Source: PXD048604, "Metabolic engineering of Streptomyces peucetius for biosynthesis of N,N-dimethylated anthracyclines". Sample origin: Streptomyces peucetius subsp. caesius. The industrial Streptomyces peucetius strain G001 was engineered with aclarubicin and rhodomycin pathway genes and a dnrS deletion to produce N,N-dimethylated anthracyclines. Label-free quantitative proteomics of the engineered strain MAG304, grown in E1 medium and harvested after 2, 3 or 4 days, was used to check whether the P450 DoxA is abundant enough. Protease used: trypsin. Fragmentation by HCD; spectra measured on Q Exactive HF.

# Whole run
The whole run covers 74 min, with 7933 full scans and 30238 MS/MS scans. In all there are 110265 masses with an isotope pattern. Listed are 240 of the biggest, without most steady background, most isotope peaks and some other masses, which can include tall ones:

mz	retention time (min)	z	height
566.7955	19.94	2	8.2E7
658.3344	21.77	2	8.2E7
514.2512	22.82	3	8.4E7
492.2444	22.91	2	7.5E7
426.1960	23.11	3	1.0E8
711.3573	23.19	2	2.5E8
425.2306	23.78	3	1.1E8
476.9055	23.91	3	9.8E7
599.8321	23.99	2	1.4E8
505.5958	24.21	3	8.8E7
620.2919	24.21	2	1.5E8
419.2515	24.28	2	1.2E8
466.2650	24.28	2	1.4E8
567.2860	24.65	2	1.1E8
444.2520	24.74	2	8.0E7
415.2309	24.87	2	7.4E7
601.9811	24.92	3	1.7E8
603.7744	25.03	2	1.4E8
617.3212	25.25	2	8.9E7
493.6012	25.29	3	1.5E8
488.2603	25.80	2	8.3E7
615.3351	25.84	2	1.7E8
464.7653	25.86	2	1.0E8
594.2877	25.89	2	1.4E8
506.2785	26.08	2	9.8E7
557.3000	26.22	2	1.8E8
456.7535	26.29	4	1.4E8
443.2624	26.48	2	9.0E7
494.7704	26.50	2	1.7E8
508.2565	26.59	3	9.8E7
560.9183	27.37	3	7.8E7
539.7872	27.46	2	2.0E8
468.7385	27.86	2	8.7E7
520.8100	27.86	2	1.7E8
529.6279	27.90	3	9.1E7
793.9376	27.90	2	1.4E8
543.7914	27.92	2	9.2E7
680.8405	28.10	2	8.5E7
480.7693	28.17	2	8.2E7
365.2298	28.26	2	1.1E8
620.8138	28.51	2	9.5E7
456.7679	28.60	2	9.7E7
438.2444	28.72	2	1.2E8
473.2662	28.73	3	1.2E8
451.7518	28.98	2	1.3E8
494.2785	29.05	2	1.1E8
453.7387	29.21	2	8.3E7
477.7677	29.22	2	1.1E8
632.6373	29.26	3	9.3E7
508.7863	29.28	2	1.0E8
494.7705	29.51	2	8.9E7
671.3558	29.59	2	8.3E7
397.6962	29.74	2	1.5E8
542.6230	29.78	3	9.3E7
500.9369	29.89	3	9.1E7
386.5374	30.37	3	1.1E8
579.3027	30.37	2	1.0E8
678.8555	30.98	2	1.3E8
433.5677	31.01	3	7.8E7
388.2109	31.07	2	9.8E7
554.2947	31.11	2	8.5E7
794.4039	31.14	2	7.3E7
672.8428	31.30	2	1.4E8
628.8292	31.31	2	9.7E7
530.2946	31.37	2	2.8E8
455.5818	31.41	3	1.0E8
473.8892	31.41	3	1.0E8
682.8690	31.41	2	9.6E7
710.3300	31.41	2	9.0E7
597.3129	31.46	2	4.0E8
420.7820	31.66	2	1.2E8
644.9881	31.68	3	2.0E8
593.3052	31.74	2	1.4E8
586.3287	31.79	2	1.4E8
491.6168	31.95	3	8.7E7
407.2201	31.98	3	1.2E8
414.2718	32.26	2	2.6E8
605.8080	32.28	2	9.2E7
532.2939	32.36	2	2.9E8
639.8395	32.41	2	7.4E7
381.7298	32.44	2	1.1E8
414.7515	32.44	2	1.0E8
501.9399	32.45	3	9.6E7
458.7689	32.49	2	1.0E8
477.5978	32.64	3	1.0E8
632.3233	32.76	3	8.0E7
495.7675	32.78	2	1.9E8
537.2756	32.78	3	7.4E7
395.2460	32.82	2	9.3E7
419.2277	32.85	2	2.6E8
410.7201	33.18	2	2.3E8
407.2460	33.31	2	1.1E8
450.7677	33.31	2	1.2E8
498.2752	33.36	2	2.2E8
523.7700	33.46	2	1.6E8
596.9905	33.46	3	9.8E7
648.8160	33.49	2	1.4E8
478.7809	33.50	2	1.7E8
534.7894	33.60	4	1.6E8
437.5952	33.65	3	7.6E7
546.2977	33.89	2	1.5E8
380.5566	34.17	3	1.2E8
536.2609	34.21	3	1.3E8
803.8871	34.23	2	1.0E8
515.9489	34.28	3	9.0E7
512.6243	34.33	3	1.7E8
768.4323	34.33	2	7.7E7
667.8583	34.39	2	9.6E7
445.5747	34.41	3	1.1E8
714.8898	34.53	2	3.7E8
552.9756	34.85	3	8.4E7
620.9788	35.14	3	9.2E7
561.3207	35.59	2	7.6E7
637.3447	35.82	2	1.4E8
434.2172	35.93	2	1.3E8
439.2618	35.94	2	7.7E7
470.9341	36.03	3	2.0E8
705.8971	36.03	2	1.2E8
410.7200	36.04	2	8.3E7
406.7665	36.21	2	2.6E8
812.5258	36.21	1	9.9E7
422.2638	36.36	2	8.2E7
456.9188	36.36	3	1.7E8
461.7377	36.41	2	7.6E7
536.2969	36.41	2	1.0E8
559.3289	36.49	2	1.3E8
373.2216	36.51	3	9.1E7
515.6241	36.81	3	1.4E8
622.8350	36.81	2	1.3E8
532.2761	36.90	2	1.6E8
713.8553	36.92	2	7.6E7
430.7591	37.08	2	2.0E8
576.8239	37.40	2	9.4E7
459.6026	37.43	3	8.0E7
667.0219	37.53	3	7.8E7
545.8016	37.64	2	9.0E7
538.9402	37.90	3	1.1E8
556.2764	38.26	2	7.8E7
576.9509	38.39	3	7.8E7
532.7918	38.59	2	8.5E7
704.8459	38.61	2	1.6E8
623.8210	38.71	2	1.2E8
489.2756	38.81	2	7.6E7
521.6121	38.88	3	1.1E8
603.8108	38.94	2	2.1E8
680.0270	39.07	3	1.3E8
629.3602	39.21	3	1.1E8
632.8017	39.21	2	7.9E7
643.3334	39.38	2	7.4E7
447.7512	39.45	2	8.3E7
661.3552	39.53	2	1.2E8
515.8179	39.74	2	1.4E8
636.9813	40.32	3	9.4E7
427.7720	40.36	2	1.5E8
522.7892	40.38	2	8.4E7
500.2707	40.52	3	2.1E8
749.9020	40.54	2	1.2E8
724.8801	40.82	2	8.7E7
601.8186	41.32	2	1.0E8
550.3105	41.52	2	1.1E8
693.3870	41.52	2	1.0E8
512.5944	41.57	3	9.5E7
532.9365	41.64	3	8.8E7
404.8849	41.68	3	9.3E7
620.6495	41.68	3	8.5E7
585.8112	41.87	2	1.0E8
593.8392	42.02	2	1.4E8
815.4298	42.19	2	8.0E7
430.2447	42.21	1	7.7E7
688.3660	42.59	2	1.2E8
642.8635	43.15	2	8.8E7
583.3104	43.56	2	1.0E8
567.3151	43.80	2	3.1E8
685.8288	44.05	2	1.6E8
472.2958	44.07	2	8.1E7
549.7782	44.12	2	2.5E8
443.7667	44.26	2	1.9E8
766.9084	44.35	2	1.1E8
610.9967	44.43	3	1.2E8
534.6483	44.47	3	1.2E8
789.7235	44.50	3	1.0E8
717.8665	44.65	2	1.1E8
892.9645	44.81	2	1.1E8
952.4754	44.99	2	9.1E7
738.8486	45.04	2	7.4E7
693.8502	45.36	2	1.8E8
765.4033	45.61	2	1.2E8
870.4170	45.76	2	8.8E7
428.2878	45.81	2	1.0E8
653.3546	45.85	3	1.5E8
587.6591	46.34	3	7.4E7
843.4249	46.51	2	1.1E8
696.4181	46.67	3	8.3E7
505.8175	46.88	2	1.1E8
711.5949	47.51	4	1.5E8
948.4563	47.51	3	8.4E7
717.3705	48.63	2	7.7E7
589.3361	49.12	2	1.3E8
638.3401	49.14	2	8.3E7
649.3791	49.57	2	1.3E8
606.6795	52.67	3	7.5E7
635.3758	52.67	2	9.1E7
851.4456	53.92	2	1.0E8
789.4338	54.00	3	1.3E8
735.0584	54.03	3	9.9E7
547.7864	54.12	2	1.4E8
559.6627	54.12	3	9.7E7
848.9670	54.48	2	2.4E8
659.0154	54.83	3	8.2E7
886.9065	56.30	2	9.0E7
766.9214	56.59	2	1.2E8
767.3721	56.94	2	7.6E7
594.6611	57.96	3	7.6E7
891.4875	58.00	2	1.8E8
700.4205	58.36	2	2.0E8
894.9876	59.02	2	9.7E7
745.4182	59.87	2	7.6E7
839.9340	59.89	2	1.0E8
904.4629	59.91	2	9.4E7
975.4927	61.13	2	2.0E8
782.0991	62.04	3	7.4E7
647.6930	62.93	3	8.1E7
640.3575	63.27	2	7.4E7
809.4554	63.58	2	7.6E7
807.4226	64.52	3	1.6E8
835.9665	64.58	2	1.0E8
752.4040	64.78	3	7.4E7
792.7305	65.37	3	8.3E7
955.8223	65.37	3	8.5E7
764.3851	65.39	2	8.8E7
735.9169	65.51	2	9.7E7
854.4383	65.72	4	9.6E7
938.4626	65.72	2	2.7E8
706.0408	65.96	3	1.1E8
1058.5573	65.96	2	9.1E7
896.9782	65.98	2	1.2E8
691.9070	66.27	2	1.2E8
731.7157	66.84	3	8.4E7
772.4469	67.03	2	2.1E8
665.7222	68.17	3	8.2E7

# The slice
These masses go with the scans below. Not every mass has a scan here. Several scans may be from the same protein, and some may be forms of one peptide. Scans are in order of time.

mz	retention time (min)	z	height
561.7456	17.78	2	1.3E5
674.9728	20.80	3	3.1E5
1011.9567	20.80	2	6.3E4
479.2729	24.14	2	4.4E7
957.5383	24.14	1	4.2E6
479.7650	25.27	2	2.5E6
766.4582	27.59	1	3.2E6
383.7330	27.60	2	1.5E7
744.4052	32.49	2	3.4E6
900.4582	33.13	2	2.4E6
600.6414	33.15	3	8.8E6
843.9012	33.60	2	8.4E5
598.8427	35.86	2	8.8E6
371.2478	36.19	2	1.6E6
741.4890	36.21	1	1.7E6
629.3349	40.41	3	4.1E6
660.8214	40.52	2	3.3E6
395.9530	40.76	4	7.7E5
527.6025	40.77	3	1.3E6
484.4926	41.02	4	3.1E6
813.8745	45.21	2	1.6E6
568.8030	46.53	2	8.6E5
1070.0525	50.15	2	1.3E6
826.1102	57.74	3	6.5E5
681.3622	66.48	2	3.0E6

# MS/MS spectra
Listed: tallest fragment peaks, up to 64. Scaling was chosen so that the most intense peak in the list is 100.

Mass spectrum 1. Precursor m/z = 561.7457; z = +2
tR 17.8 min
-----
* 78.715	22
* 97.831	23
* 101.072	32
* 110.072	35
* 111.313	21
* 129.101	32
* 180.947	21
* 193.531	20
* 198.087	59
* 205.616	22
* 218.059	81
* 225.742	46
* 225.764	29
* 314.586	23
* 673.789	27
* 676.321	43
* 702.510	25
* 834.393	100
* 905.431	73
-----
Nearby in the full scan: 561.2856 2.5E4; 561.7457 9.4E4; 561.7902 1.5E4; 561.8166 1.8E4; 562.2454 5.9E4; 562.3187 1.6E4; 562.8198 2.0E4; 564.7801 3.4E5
Likeliest peptide: GC[Carbamidomethyl]AGTDVESAR (prob. 0.90)
Fragment matches: 834.393 [y8]; 218.059 [b2]; 905.431 [y9]; 676.321 [y6]

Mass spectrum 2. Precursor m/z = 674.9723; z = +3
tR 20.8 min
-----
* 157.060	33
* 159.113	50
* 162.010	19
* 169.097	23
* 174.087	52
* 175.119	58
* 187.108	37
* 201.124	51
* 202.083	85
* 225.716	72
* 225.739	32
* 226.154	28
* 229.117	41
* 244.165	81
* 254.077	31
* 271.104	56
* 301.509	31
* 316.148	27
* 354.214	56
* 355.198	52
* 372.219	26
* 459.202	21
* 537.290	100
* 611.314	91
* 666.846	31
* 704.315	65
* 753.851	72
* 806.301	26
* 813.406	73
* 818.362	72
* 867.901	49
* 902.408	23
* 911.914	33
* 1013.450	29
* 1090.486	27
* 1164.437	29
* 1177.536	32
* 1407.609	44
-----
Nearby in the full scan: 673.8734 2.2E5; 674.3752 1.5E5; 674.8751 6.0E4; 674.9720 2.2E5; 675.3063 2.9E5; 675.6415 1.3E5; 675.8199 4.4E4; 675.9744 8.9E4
Likeliest peptide: NSSVEVTESGTERC[Carbamidomethyl]DQPK (prob. 0.99)
Fragment matches: 202.083 [b2]; 244.165 [y2]; 818.362 [y14 2+]; 753.851 [y13 2+]; 704.315 [y12 2+]; 271.104 [b3-H2O]; 354.214 [y3-H2O]; 174.087 [a2]; 355.198 [y3-NH3]; 201.124 [int(VT)]; 159.113 [int(SV-CO)]; 867.901 [y15 2+]; 1407.609 [y12]; 229.117 [int(VE)]; 187.108 [int(SV)]; 1177.536 [y10]; 226.154 [y2-H2O]; 316.148 [int(SVE)]; 1090.486 [y9]; 372.219 [y3]; 902.408 [y16-H2O 2+]; 169.097 [int(SV-H2O)]

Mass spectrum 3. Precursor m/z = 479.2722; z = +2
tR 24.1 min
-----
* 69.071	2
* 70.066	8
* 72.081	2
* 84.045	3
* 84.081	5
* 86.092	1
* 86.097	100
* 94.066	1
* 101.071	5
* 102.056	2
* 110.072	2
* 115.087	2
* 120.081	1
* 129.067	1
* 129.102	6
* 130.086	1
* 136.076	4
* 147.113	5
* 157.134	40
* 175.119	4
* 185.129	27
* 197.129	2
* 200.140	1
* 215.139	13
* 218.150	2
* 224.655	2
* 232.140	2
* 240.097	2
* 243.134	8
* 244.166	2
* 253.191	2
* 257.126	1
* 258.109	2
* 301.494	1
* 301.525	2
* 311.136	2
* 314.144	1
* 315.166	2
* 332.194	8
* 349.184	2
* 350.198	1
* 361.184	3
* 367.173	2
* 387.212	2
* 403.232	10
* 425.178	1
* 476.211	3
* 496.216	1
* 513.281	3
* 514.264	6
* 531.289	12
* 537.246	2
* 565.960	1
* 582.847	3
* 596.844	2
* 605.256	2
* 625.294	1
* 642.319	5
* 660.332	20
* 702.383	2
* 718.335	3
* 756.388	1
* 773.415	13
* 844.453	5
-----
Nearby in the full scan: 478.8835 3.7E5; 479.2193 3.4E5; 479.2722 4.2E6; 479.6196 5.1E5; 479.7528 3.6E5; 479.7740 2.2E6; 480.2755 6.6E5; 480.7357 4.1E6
Likeliest peptide: LAIEQANAK (prob. 0.99)
Fragment matches: 86.097 [imm(L/I)]; 157.134 [a2]; 185.129 [b2]; 660.332 [y6]; 215.139 [int(IE-CO)]; 773.415 [y7]; 531.289 [y5]; 403.232 [y4]; 243.134 [int(IE)]; 332.194 [y3]; 514.264 [y5-NH3]; 129.102 [y1-H2O]; 844.453 [y8]; 84.081 [imm(K-NH3)]; 101.071 [imm(Q)]; 147.113 [y1]; 642.319 [y6-H2O]; 84.045 [imm(E-H2O)]; 102.056 [imm(E)]; 218.150 [y2]; 240.097 [int(EQ-H2O)]; 315.166 [y3-NH3]; 258.109 [int(EQ)]; 387.212 [y7 2+]; 130.086 [y1-NH3]; 314.144 [int(QAN)]; 257.126 [int(ANA)]; 756.388 [y7-NH3]; 200.140 [y2-H2O]

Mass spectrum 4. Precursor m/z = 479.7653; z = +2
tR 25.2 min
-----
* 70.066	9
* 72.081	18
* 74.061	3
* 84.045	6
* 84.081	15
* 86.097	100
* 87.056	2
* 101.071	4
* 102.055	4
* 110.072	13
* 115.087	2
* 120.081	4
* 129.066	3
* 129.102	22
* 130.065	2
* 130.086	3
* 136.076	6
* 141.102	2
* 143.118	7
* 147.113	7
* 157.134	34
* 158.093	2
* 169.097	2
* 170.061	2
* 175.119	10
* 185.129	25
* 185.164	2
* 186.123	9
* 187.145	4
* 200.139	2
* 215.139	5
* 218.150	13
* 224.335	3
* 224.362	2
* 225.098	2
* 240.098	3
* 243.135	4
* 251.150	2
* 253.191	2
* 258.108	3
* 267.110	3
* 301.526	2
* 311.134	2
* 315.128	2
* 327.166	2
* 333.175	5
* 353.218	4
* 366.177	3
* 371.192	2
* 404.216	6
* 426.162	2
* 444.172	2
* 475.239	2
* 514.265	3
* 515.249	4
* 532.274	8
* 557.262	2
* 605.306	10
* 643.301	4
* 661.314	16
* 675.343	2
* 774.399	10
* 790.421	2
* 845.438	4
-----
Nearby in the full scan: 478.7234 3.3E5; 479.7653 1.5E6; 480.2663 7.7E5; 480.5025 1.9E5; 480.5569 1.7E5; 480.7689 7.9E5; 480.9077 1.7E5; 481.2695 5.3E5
Against scan 3, this peptide measures about 0.99 Da heavier. Recurring here: that scan's b2, y1 and y2. Shifted by that mass: scan 3's y3 to 333.175, y4 to 404.216, y5 to 532.274, y6 to 661.314, y7 to 774.399.
Likeliest peptide: LAIEQAN[Deamidated]AK (prob. 0.99)
Fragment matches: 86.097 [imm(L/I)]; 157.134 [a2]; 185.129 [b2]; 129.102 [y1-H2O]; 661.314 [y6]; 84.081 [imm(K-NH3)]; 218.150 [y2]; 774.399 [y7]; 532.274 [y5]; 147.113 [y1]; 404.216 [y4]; 84.045 [imm(E-H2O)]; 333.175 [y3]; 215.139 [int(IE-CO)]; 102.055 [imm(E)]; 243.135 [int(IE)]; 101.071 [imm(Q)]; 643.301 [y6-H2O]; 515.249 [y5-NH3]; 845.438 [y8]; 130.086 [y1-NH3]; 258.108 [int(EQ)]; 240.098 [int(EQ-H2O)]; 200.139 [y2-H2O]; 315.128 [int(QAN[Deamidated])]; 371.192 [int(IEQ)]; 444.172 [int(EQAN[Deamidated])]

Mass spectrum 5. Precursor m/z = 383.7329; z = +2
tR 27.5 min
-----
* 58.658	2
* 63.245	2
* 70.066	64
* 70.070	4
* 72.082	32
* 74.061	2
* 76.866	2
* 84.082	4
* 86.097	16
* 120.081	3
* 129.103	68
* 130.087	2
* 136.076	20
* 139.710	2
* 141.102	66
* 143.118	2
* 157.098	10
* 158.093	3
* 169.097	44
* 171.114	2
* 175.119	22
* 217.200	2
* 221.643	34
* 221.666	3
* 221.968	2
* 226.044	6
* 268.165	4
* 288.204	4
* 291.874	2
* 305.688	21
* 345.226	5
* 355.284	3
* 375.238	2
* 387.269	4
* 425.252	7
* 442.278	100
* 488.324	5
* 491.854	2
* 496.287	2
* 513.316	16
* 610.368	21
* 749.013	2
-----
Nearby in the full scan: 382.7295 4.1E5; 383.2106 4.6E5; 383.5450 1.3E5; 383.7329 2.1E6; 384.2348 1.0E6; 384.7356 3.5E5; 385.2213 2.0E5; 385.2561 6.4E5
Likeliest peptide: GVPAPGLR (prob. 0.99)
Fragment matches: 442.278 [y4]; 129.103 [a2]; 141.102 [int(PA-CO)]; 70.066 [imm(P)]; 169.097 [int(PA)]; 221.643 [y4 2+]; 72.082 [imm(V)]; 175.119 [y1]; 305.688 [y6 2+]; 610.368 [y6]; 86.097 [imm(L/I)]; 513.316 [y5]; 157.098 [b2]; 425.252 [y4-NH3]; 345.226 [y3]; 268.165 [int(VPA)]; 288.204 [y2]; 158.093 [y1-NH3]; 496.287 [y5-NH3]; 143.118 [int(GL-CO)]; 171.114 [int(GL)]

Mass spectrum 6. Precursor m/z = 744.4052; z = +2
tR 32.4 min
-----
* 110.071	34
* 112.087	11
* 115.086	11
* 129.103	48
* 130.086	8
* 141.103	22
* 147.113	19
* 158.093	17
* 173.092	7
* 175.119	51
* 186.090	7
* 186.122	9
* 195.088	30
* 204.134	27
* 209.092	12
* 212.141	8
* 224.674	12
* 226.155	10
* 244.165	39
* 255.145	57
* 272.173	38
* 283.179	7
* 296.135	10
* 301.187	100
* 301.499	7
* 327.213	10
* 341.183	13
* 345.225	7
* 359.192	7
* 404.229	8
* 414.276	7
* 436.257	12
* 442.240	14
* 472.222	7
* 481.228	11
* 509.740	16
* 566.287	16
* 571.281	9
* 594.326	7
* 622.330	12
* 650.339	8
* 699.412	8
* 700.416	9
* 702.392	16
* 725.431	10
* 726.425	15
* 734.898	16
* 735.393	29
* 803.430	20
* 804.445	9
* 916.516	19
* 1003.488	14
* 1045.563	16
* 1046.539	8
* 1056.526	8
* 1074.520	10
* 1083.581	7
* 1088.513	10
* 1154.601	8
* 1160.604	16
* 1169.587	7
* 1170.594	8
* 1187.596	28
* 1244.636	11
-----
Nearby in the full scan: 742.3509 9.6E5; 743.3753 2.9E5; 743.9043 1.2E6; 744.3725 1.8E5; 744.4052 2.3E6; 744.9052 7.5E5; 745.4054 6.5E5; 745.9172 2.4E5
Likeliest peptide: LGRDELTGLQASAR with an M+1 precursor (prob. 0.99)
Fragment matches: 175.119 [y1]; 735.393 [precursor-NH3 2+]; 803.430 [y8]; 916.516 [y9]; 158.093 [y1-NH3]; 1045.563 [y10]; 734.898 [precursor-H2O 2+]; 1160.604 [y11]; 702.392 [y7]; 442.240 [b4]; 112.087 [imm(R-NH3)]; 327.213 [b3]; 571.281 [b5]; 1154.601 [b11]; 404.229 [y4]; 650.339 [y12-NH3 2+]; 1083.581 [b10]

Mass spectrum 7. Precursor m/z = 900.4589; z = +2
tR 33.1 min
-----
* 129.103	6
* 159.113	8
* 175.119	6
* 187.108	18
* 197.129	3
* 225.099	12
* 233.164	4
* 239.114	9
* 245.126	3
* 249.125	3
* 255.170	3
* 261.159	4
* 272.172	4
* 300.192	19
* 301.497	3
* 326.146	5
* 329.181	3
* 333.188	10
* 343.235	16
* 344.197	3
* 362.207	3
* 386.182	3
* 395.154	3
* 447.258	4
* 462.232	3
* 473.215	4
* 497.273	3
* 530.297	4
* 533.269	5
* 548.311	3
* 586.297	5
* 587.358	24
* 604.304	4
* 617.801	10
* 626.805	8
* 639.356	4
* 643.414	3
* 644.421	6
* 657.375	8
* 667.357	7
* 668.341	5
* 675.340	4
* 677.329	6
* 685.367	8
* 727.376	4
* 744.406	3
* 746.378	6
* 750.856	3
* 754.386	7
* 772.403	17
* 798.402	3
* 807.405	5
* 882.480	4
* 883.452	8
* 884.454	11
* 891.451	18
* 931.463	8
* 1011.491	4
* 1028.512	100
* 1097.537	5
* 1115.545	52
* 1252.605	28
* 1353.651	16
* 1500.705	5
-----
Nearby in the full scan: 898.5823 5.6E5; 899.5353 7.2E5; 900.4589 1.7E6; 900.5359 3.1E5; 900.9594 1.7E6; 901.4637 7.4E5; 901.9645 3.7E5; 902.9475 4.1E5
Likeliest peptide: SVLFTHSPGQAAAAEASR (prob. 0.99)
Fragment matches: 1028.512 [y11]; 1115.545 [y12]; 1252.605 [y13]; 300.192 [b3]; 891.451 [precursor-H2O 2+]; 187.108 [b2]; 772.403 [b7]; 1353.651 [y14]; 225.099 [int(HS)]; 333.188 [y3]; 617.801 [y13-H2O 2+]; 239.114 [int(TH)]; 626.805 [y13 2+]; 657.375 [a6]; 931.463 [y10]; 685.367 [b6]; 159.113 [a2]; 667.357 [b6-H2O]; 754.386 [b7-H2O]; 746.378 [y8]; 175.119 [y1]; 677.329 [y14 2+]; 326.146 [int(THS)]; 586.297 [y6-H2O]; 807.405 [y16 2+]; 1097.537 [y12-H2O]; 533.269 [y5]; 675.340 [y7]; 604.304 [y6]; 1011.491 [y11-NH3]; 261.159 [int(LF)]; 473.215 [int(FTHS)]; 447.258 [b4]; 233.164 [int(LF-CO)]; 530.297 [b5-H2O]; 386.182 [int(FTH)]; 744.406 [a7]; 750.856 [y15 2+]; 798.402 [y16-H2O 2+]; 548.311 [b5]; 245.126 [y2-NH3]; 362.207 [int(LFT)]; 344.197 [int(LFT-H2O)]; 462.232 [y4]; 249.125 [int(FT)]

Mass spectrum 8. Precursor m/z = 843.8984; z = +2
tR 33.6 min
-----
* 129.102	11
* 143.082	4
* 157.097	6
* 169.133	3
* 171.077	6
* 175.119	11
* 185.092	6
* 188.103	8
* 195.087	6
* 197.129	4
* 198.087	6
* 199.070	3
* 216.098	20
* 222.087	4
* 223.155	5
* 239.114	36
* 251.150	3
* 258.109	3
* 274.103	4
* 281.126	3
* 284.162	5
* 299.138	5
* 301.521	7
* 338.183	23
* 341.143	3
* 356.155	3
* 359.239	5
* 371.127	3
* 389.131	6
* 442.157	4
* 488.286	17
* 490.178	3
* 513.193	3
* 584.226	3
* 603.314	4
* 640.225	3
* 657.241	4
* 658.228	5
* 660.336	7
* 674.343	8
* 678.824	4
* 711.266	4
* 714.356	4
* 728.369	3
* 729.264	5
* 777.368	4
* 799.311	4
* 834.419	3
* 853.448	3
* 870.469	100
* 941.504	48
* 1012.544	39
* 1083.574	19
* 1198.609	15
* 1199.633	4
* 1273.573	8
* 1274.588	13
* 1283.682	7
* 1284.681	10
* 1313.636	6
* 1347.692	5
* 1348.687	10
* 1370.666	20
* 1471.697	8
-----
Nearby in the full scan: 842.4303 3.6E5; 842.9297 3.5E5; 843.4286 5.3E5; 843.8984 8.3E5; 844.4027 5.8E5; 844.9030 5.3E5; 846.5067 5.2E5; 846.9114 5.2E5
Likeliest peptide: NTTGDDAAAPVADEALR (prob. 0.99)
Fragment matches: 870.469 [y8]; 941.504 [y9]; 1012.544 [y10]; 1370.666 [y14]; 216.098 [b2]; 1083.574 [y11]; 488.286 [y4]; 1198.609 [y12]; 175.119 [y1]; 1471.697 [y15]; 188.103 [a2]; 674.343 [y6]; 198.087 [b2-H2O]; 1313.636 [y13]; 389.131 [int(TGDD)]; 299.138 [b3-H2O]; 658.228 [b7-NH3]; 729.264 [b8-NH3]; 359.239 [y3]; 657.241 [b7-H2O]; 143.082 [int(AA)]; 799.311 [b9-H2O]; 197.129 [int(PV)]; 603.314 [y5]; 274.103 [int(TGD)]; 169.133 [int(PV-CO)]; 356.155 [b4-H2O]; 853.448 [y8-NH3]; 258.109 [int(DAA)]; 199.070 [b2-NH3]

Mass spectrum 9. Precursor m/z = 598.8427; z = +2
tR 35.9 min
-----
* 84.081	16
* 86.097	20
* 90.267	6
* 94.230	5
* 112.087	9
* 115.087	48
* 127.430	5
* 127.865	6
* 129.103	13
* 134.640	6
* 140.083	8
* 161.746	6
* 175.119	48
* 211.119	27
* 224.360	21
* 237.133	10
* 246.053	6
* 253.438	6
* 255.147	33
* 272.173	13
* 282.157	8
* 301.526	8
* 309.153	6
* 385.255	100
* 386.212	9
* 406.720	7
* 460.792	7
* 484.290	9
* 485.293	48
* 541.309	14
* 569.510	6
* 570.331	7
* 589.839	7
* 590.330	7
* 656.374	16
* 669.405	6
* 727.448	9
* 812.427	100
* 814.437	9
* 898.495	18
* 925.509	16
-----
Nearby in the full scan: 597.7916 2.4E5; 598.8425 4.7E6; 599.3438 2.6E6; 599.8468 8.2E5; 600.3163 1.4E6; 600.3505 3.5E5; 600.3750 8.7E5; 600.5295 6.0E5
Likeliest peptide: not identified

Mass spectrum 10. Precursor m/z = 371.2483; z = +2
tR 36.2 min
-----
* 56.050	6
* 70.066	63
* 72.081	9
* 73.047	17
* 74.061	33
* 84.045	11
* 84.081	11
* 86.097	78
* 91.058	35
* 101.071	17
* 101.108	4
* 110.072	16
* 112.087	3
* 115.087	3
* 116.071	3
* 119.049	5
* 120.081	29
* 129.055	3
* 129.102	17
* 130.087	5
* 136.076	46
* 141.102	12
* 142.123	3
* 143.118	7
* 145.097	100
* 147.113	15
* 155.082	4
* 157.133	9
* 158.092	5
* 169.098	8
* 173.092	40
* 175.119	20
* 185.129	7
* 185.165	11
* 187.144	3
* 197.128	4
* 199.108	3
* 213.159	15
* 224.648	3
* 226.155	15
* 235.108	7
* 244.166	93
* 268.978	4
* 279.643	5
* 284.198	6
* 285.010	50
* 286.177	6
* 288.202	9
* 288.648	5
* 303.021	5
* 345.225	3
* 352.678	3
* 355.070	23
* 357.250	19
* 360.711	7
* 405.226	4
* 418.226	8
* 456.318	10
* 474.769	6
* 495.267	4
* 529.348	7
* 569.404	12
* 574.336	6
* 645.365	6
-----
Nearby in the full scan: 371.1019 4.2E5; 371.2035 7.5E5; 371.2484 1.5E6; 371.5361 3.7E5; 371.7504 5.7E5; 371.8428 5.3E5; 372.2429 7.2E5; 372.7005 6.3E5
Likeliest peptide: TALVLPK (prob. 0.98)
Fragment matches: 145.097 [a2]; 244.166 [y2]; 86.097 [imm(L/I)]; 70.066 [imm(P)]; 173.092 [b2]; 74.061 [a1]; 357.250 [y3]; 129.102 [y1-H2O]; 147.113 [y1]; 226.155 [y2-H2O]; 213.159 [int(LV)]; 569.404 [y5]; 185.165 [int(LV-CO)]; 84.081 [imm(K-NH3)]; 456.318 [y4]; 72.081 [imm(V)]; 157.133 [int(AL-CO)]; 185.129 [int(AL)]; 286.177 [b3]; 284.198 [int(ALV)]; 130.087 [y1-NH3]; 101.108 [imm(K)]; 155.082 [b2-H2O]

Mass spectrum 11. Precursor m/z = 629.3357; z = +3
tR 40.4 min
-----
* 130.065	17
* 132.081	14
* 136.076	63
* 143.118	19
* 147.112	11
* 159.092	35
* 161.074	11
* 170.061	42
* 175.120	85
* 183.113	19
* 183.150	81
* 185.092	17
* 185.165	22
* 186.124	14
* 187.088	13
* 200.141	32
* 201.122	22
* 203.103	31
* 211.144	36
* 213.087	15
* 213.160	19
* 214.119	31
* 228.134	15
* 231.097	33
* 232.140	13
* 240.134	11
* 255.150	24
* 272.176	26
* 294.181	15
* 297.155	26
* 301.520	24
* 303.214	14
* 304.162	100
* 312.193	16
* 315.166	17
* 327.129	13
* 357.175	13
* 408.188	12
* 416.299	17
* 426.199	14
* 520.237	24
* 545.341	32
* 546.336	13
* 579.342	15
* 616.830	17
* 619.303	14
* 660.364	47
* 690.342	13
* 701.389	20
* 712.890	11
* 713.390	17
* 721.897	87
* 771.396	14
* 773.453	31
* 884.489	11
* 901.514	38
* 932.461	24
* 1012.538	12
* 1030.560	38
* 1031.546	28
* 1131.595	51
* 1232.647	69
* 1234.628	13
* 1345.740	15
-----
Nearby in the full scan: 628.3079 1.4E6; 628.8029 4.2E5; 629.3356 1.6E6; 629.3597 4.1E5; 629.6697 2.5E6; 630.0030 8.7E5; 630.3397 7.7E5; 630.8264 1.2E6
Likeliest peptide: GGVTEPLTTEQIDELKR (prob. 0.99)
Fragment matches: 721.897 [y12 2+]; 175.120 [y1]; 183.150 [int(PL-CO)]; 1232.647 [y10]; 1131.595 [y9]; 660.364 [y5]; 1030.560 [y8]; 901.514 [y7]; 211.144 [int(PL)]; 231.097 [int(TE)]; 545.341 [y4]; 200.141 [y3-NH3 2+]; 203.103 [int(TT)]; 773.453 [y6]; 214.119 [b3]; 297.155 [b4-H2O]; 201.122 [int(VT)]; 183.113 [int(VT-H2O)]; 185.092 [int(TT-H2O)]; 315.166 [b4]; 616.830 [y10 2+]; 713.390 [y12-NH3 2+]; 416.299 [y3]; 312.193 [int(PLT)]; 294.181 [int(PLT-H2O)]; 1345.740 [y11]; 213.087 [int(TE-H2O)]; 303.214 [y2]; 186.124 [a3]; 426.199 [b5-H2O]; 357.175 [int(QID)]; 1012.538 [y8-H2O]; 884.489 [y7-NH3]; 712.890 [y12-H2O 2+]

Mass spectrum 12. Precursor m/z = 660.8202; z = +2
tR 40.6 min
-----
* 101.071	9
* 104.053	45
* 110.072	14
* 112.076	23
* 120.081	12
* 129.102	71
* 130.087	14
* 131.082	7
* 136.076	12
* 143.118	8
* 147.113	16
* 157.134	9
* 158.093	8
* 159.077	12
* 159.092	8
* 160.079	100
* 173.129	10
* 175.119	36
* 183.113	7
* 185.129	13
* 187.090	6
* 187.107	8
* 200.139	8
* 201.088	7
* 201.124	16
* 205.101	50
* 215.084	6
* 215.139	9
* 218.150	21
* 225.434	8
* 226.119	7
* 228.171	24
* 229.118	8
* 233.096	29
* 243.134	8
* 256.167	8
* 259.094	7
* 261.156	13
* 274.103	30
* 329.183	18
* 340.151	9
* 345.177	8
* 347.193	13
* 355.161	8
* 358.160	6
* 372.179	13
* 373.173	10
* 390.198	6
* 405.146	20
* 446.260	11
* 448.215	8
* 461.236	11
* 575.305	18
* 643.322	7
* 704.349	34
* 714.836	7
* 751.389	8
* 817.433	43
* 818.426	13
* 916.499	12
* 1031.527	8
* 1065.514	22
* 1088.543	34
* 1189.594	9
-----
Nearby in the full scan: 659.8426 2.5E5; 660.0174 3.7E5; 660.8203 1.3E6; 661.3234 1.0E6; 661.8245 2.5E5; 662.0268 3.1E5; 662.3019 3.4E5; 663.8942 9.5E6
Likeliest peptide: MTGDVIEEVEAK (prob. 0.99)
Fragment matches: 129.102 [y1-H2O]; 205.101 [a2]; 104.053 [imm(M)]; 817.433 [y7]; 704.349 [y6]; 1088.543 [y10]; 274.103 [int(TGD)]; 233.096 [b2]; 218.150 [y2]; 405.146 [b4]; 329.183 [y3-H2O]; 575.305 [y5]; 201.124 [y2-NH3]; 147.113 [y1]; 130.087 [y1-NH3]; 372.179 [int(IEE)]; 347.193 [y3]; 916.499 [y8]; 446.260 [y4]; 373.173 [int(TGDV)]; 1189.594 [y11]; 340.151 [int(EEV-H2O)]; 1031.527 [y9]; 200.139 [y2-H2O]; 215.084 [b2-H2O]; 358.160 [int(EEV)]

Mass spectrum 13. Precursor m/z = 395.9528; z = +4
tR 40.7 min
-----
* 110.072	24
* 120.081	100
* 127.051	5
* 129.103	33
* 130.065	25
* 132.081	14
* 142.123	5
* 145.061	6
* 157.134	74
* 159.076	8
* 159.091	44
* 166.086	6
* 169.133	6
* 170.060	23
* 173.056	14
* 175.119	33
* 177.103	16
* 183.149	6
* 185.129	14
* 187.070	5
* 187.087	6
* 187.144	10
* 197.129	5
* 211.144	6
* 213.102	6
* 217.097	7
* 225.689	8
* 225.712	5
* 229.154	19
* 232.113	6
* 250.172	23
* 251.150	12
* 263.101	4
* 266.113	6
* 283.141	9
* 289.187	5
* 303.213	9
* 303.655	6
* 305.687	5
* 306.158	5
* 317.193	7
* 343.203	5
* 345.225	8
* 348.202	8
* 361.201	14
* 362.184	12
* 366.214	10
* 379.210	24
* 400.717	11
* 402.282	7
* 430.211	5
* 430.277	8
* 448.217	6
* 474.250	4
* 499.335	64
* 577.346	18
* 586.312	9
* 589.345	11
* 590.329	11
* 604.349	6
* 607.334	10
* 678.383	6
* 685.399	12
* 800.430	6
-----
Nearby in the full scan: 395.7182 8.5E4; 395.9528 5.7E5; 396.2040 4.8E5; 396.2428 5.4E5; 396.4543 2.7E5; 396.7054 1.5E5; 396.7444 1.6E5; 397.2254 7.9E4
Likeliest peptide: DGKFWFDGEPVKR (prob. 0.99)
Fragment matches: 120.081 [imm(F)]; 499.335 [y4]; 159.091 [imm(W)]; 175.119 [y1]; 250.172 [y4 2+]; 173.056 [b2]; 685.399 [y6]; 400.717 [y7 2+]; 283.141 [b3-H2O]; 303.213 [y2]; 159.076 [int(GE-CO)]; 402.282 [y3]; 800.430 [y7]; 145.061 [a2]; 169.133 [int(PV-CO)]; 448.217 [b4]; 197.129 [int(PV)]; 430.211 [b4-H2O]; 305.687 [y5-H2O 2+]; 187.070 [int(GE)]; 343.203 [y6 2+]; 474.250 [y8 2+]; 263.101 [int(FD)]

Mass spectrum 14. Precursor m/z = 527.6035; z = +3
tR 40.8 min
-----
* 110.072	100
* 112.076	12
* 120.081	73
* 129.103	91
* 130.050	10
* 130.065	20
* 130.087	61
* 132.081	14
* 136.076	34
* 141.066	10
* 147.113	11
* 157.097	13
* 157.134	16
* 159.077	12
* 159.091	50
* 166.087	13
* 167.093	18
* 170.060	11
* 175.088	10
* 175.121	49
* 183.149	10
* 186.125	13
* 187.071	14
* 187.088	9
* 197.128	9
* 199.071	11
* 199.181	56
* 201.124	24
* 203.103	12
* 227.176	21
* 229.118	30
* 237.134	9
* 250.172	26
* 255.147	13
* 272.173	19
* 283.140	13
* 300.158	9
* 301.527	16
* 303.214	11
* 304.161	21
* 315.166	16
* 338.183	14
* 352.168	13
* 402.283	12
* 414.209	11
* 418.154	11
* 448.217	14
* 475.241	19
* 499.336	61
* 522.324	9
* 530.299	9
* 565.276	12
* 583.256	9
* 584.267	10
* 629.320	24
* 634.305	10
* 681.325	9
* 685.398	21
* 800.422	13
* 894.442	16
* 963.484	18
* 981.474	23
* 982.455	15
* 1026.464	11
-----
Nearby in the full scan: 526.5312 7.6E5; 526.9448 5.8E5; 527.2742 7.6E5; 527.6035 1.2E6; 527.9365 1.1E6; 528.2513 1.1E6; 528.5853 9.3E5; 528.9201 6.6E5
Same neutral mass as scan 13, at another charge and at about the same time. Recurring here: that scan's b4, y1, y2, y3, y4, y4 2+, y6 and y7.
Likeliest peptide: DGKFWFDGEPVKR (prob. 0.99)
Fragment matches: 120.081 [imm(F)]; 499.336 [y4]; 159.091 [imm(W)]; 175.121 [y1]; 250.172 [y4 2+]; 685.398 [y6]; 448.217 [b4]; 800.422 [y7]; 283.140 [b3-H2O]; 402.283 [y3]; 303.214 [y2]; 634.305 [b5]

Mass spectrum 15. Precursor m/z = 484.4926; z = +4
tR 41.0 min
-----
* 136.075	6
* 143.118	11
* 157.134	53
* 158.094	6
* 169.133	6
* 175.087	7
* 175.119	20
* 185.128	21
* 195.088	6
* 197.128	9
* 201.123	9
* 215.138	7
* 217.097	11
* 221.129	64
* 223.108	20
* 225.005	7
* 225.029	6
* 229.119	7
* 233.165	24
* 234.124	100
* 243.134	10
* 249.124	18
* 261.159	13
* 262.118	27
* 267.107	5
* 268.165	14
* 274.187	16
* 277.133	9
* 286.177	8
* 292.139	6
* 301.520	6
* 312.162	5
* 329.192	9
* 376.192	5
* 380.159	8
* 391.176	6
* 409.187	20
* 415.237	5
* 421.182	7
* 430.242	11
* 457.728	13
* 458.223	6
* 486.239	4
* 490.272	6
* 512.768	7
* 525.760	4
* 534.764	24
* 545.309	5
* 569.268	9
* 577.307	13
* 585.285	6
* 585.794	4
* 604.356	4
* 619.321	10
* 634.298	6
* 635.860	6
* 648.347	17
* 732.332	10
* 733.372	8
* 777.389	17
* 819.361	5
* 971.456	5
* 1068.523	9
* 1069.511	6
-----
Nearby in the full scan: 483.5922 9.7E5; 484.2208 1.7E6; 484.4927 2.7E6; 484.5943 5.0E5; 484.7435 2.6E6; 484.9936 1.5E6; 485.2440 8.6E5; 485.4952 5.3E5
Likeliest peptide: no reliable match

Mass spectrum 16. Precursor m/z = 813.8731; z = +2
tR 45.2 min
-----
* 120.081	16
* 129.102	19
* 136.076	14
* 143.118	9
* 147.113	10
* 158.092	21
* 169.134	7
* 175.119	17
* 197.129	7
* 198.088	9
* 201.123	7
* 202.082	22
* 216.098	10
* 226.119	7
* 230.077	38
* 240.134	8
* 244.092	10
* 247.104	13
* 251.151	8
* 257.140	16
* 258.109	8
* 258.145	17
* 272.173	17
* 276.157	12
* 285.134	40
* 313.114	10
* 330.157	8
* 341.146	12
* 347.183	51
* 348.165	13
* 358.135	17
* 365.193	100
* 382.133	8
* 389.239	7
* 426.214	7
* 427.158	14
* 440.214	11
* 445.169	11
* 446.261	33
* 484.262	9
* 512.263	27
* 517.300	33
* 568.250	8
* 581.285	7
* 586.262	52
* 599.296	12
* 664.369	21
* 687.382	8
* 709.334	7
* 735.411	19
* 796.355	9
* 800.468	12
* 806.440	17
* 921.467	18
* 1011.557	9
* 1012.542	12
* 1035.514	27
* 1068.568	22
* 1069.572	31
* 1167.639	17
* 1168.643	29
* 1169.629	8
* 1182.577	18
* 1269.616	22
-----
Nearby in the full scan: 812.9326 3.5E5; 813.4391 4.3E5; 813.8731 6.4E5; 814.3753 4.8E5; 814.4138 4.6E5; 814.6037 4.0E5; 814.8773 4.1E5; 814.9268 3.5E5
Likeliest peptide: [Carbamidomethyl]-GDQSFNDAAFAGLEK (prob. 0.70) / something else (prob. 0.30)
Fragment matches: 230.077 [b2]; 517.300 [y5]; 446.261 [y4]; 1035.514 [y10]; 1269.616 [y12]; 202.082 [a2]; 664.369 [y6]; 735.411 [y7]; 129.102 [y1-H2O]; 921.467 [y9]; 1182.577 [y11]; 806.440 [y8]; 358.135 [b3]; 258.145 [y2-H2O]; 120.081 [imm(F)]; 427.158 [b4-H2O]; 276.157 [y2]; 445.169 [b4]; 147.113 [y1]; 258.109 [int(DAA)]; 389.239 [y3]

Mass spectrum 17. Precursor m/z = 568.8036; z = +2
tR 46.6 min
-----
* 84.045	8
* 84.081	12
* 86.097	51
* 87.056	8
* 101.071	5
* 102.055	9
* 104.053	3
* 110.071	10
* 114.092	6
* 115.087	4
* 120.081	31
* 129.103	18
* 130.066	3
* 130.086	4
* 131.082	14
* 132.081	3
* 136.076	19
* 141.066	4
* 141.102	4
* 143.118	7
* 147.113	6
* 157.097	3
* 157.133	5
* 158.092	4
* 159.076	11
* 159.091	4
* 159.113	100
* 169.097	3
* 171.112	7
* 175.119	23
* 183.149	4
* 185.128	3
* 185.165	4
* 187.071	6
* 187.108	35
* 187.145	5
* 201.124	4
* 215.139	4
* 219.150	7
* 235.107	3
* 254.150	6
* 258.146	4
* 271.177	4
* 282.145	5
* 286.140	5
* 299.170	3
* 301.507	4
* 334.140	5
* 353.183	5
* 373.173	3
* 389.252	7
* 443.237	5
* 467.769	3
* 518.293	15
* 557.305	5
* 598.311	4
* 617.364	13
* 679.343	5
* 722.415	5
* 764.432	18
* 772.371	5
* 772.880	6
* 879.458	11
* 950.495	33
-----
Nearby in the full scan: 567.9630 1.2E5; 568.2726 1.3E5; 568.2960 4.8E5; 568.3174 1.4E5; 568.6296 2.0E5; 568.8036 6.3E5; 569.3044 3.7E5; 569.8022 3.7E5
Likeliest peptide: SVDAFIAAQSK (prob. 0.40) / something else (prob. 0.60)
Fragment matches: 159.113 [a2]; 86.097 [imm(L/I)]; 187.108 [b2]; 950.495 [y9]; 120.081 [imm(F)]; 764.432 [y7]; 129.103 [y1-H2O]; 617.364 [y6]; 84.081 [imm(K-NH3)]; 159.076 [int(DA-CO)]; 84.045 [imm(Q-NH3)]; 187.071 [int(DA)]; 147.113 [y1]; 157.133 [int(IA-CO)]; 101.071 [imm(Q)]; 286.140 [int(VDA)]; 334.140 [int(DAF)]; 130.086 [y1-NH3]; 169.097 [b2-H2O]; 185.128 [int(IA)]; 373.173 [b4]

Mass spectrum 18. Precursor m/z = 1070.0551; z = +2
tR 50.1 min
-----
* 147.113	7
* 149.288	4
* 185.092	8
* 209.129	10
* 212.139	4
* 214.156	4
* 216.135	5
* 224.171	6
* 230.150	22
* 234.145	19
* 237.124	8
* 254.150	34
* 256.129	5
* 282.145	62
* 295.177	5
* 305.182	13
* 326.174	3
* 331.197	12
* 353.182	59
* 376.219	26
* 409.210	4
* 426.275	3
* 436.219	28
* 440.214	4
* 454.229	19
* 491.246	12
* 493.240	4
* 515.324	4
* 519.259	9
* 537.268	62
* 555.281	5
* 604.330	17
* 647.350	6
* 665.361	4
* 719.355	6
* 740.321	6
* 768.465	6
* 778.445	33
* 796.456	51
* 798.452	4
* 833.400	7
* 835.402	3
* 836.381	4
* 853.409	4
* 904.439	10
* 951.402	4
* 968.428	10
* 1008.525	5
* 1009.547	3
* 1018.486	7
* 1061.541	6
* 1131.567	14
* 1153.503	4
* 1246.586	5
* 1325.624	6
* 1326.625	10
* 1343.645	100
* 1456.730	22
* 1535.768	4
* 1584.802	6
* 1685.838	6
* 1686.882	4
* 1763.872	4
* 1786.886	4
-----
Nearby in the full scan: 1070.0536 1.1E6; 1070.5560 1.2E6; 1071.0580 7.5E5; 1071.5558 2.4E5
Likeliest peptide: unidentified

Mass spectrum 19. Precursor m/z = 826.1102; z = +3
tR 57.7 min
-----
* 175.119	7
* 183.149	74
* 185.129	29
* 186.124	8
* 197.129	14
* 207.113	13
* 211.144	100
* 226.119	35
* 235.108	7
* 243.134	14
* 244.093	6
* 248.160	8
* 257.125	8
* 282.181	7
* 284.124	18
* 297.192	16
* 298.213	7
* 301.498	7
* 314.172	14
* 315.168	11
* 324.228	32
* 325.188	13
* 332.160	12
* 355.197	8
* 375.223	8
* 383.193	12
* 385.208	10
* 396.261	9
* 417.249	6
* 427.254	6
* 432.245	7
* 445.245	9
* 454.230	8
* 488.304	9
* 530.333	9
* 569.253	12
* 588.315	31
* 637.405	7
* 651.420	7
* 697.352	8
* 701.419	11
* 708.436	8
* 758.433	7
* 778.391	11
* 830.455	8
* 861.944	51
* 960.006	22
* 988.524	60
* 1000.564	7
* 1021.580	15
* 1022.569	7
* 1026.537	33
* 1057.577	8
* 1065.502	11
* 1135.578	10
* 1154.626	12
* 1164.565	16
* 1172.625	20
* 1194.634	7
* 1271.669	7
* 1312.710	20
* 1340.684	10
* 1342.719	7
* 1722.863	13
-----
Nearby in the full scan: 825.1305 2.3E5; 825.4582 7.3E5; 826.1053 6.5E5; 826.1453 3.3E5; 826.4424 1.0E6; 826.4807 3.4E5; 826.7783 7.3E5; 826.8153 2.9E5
Likeliest peptide: YAPLLPVPADVADKPNLNPGWTK (prob. 0.90)
Fragment matches: 861.944 [y16 2+]; 1026.537 [y9]; 324.228 [int(PLL)]; 588.315 [y5]; 960.006 [y18 2+]; 284.124 [int(PAD)]; 325.188 [int(PNL)]; 207.113 [a2]; 383.193 [int(VPAD)]; 332.160 [b3]; 569.253 [int(PADVAD)]; 1154.626 [y10]; 315.168 [int(ADK)]; 1340.684 [y12]; 445.245 [b4]; 454.230 [int(PADVA)]; 248.160 [y2]; 235.108 [b2]; 282.181 [int(APL)]; 417.249 [a4]

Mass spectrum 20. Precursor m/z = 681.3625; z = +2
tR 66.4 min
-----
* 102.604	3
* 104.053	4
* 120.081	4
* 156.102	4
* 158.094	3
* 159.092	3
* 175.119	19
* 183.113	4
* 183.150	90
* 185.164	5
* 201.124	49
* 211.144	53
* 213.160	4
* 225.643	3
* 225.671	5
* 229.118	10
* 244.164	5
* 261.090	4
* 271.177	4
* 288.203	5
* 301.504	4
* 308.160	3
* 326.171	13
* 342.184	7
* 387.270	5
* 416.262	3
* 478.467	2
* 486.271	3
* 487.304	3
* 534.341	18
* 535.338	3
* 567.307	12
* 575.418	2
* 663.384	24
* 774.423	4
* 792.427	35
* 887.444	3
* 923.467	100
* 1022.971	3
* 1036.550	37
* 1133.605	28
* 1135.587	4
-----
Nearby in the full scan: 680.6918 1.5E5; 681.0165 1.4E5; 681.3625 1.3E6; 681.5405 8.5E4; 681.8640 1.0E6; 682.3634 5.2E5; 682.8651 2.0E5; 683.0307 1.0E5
Likeliest peptide: unidentified

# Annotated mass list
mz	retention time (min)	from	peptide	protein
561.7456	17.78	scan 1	GC[Carbamidomethyl]AGTDVESAR	-
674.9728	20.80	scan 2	NSSVEVTESGTERC[Carbamidomethyl]DQPK	-
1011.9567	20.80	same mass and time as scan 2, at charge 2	NSSVEVTESGTERC[Carbamidomethyl]DQPK	-
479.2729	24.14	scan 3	LAIEQANAK	-
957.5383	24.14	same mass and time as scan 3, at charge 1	LAIEQANAK	-
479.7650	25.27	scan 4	LAIEQAN[Deamidated]AK	-
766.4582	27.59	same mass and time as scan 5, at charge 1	GVPAPGLR	-
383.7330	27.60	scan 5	GVPAPGLR	-
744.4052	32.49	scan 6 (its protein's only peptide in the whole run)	LGRDELTGLQASAR with an M+1 precursor	PhzF family phenazine biosynthesis protein (A0ABY6I4Q1) (rests on one peptide)
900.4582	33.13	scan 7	SVLFTHSPGQAAAAEASR	-
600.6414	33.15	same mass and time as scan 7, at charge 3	SVLFTHSPGQAAAAEASR	-
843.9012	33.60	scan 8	NTTGDDAAAPVADEALR	-
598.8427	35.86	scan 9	unknown	-
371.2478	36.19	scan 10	TALVLPK	-
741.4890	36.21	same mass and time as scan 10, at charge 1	TALVLPK	-
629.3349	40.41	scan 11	GGVTEPLTTEQIDELKR	-
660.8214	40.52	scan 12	MTGDVIEEVEAK	-
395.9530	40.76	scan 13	DGKFWFDGEPVKR	-
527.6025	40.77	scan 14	DGKFWFDGEPVKR	-
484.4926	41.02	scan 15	unknown	-
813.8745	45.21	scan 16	[Carbamidomethyl]-GDQSFNDAAFAGLEK (uncertain)	-
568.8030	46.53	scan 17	SVDAFIAAQSK (only a guess)	-
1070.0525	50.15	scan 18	unknown	-
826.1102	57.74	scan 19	YAPLLPVPADVADKPNLNPGWTK	-
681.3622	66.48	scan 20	unknown	-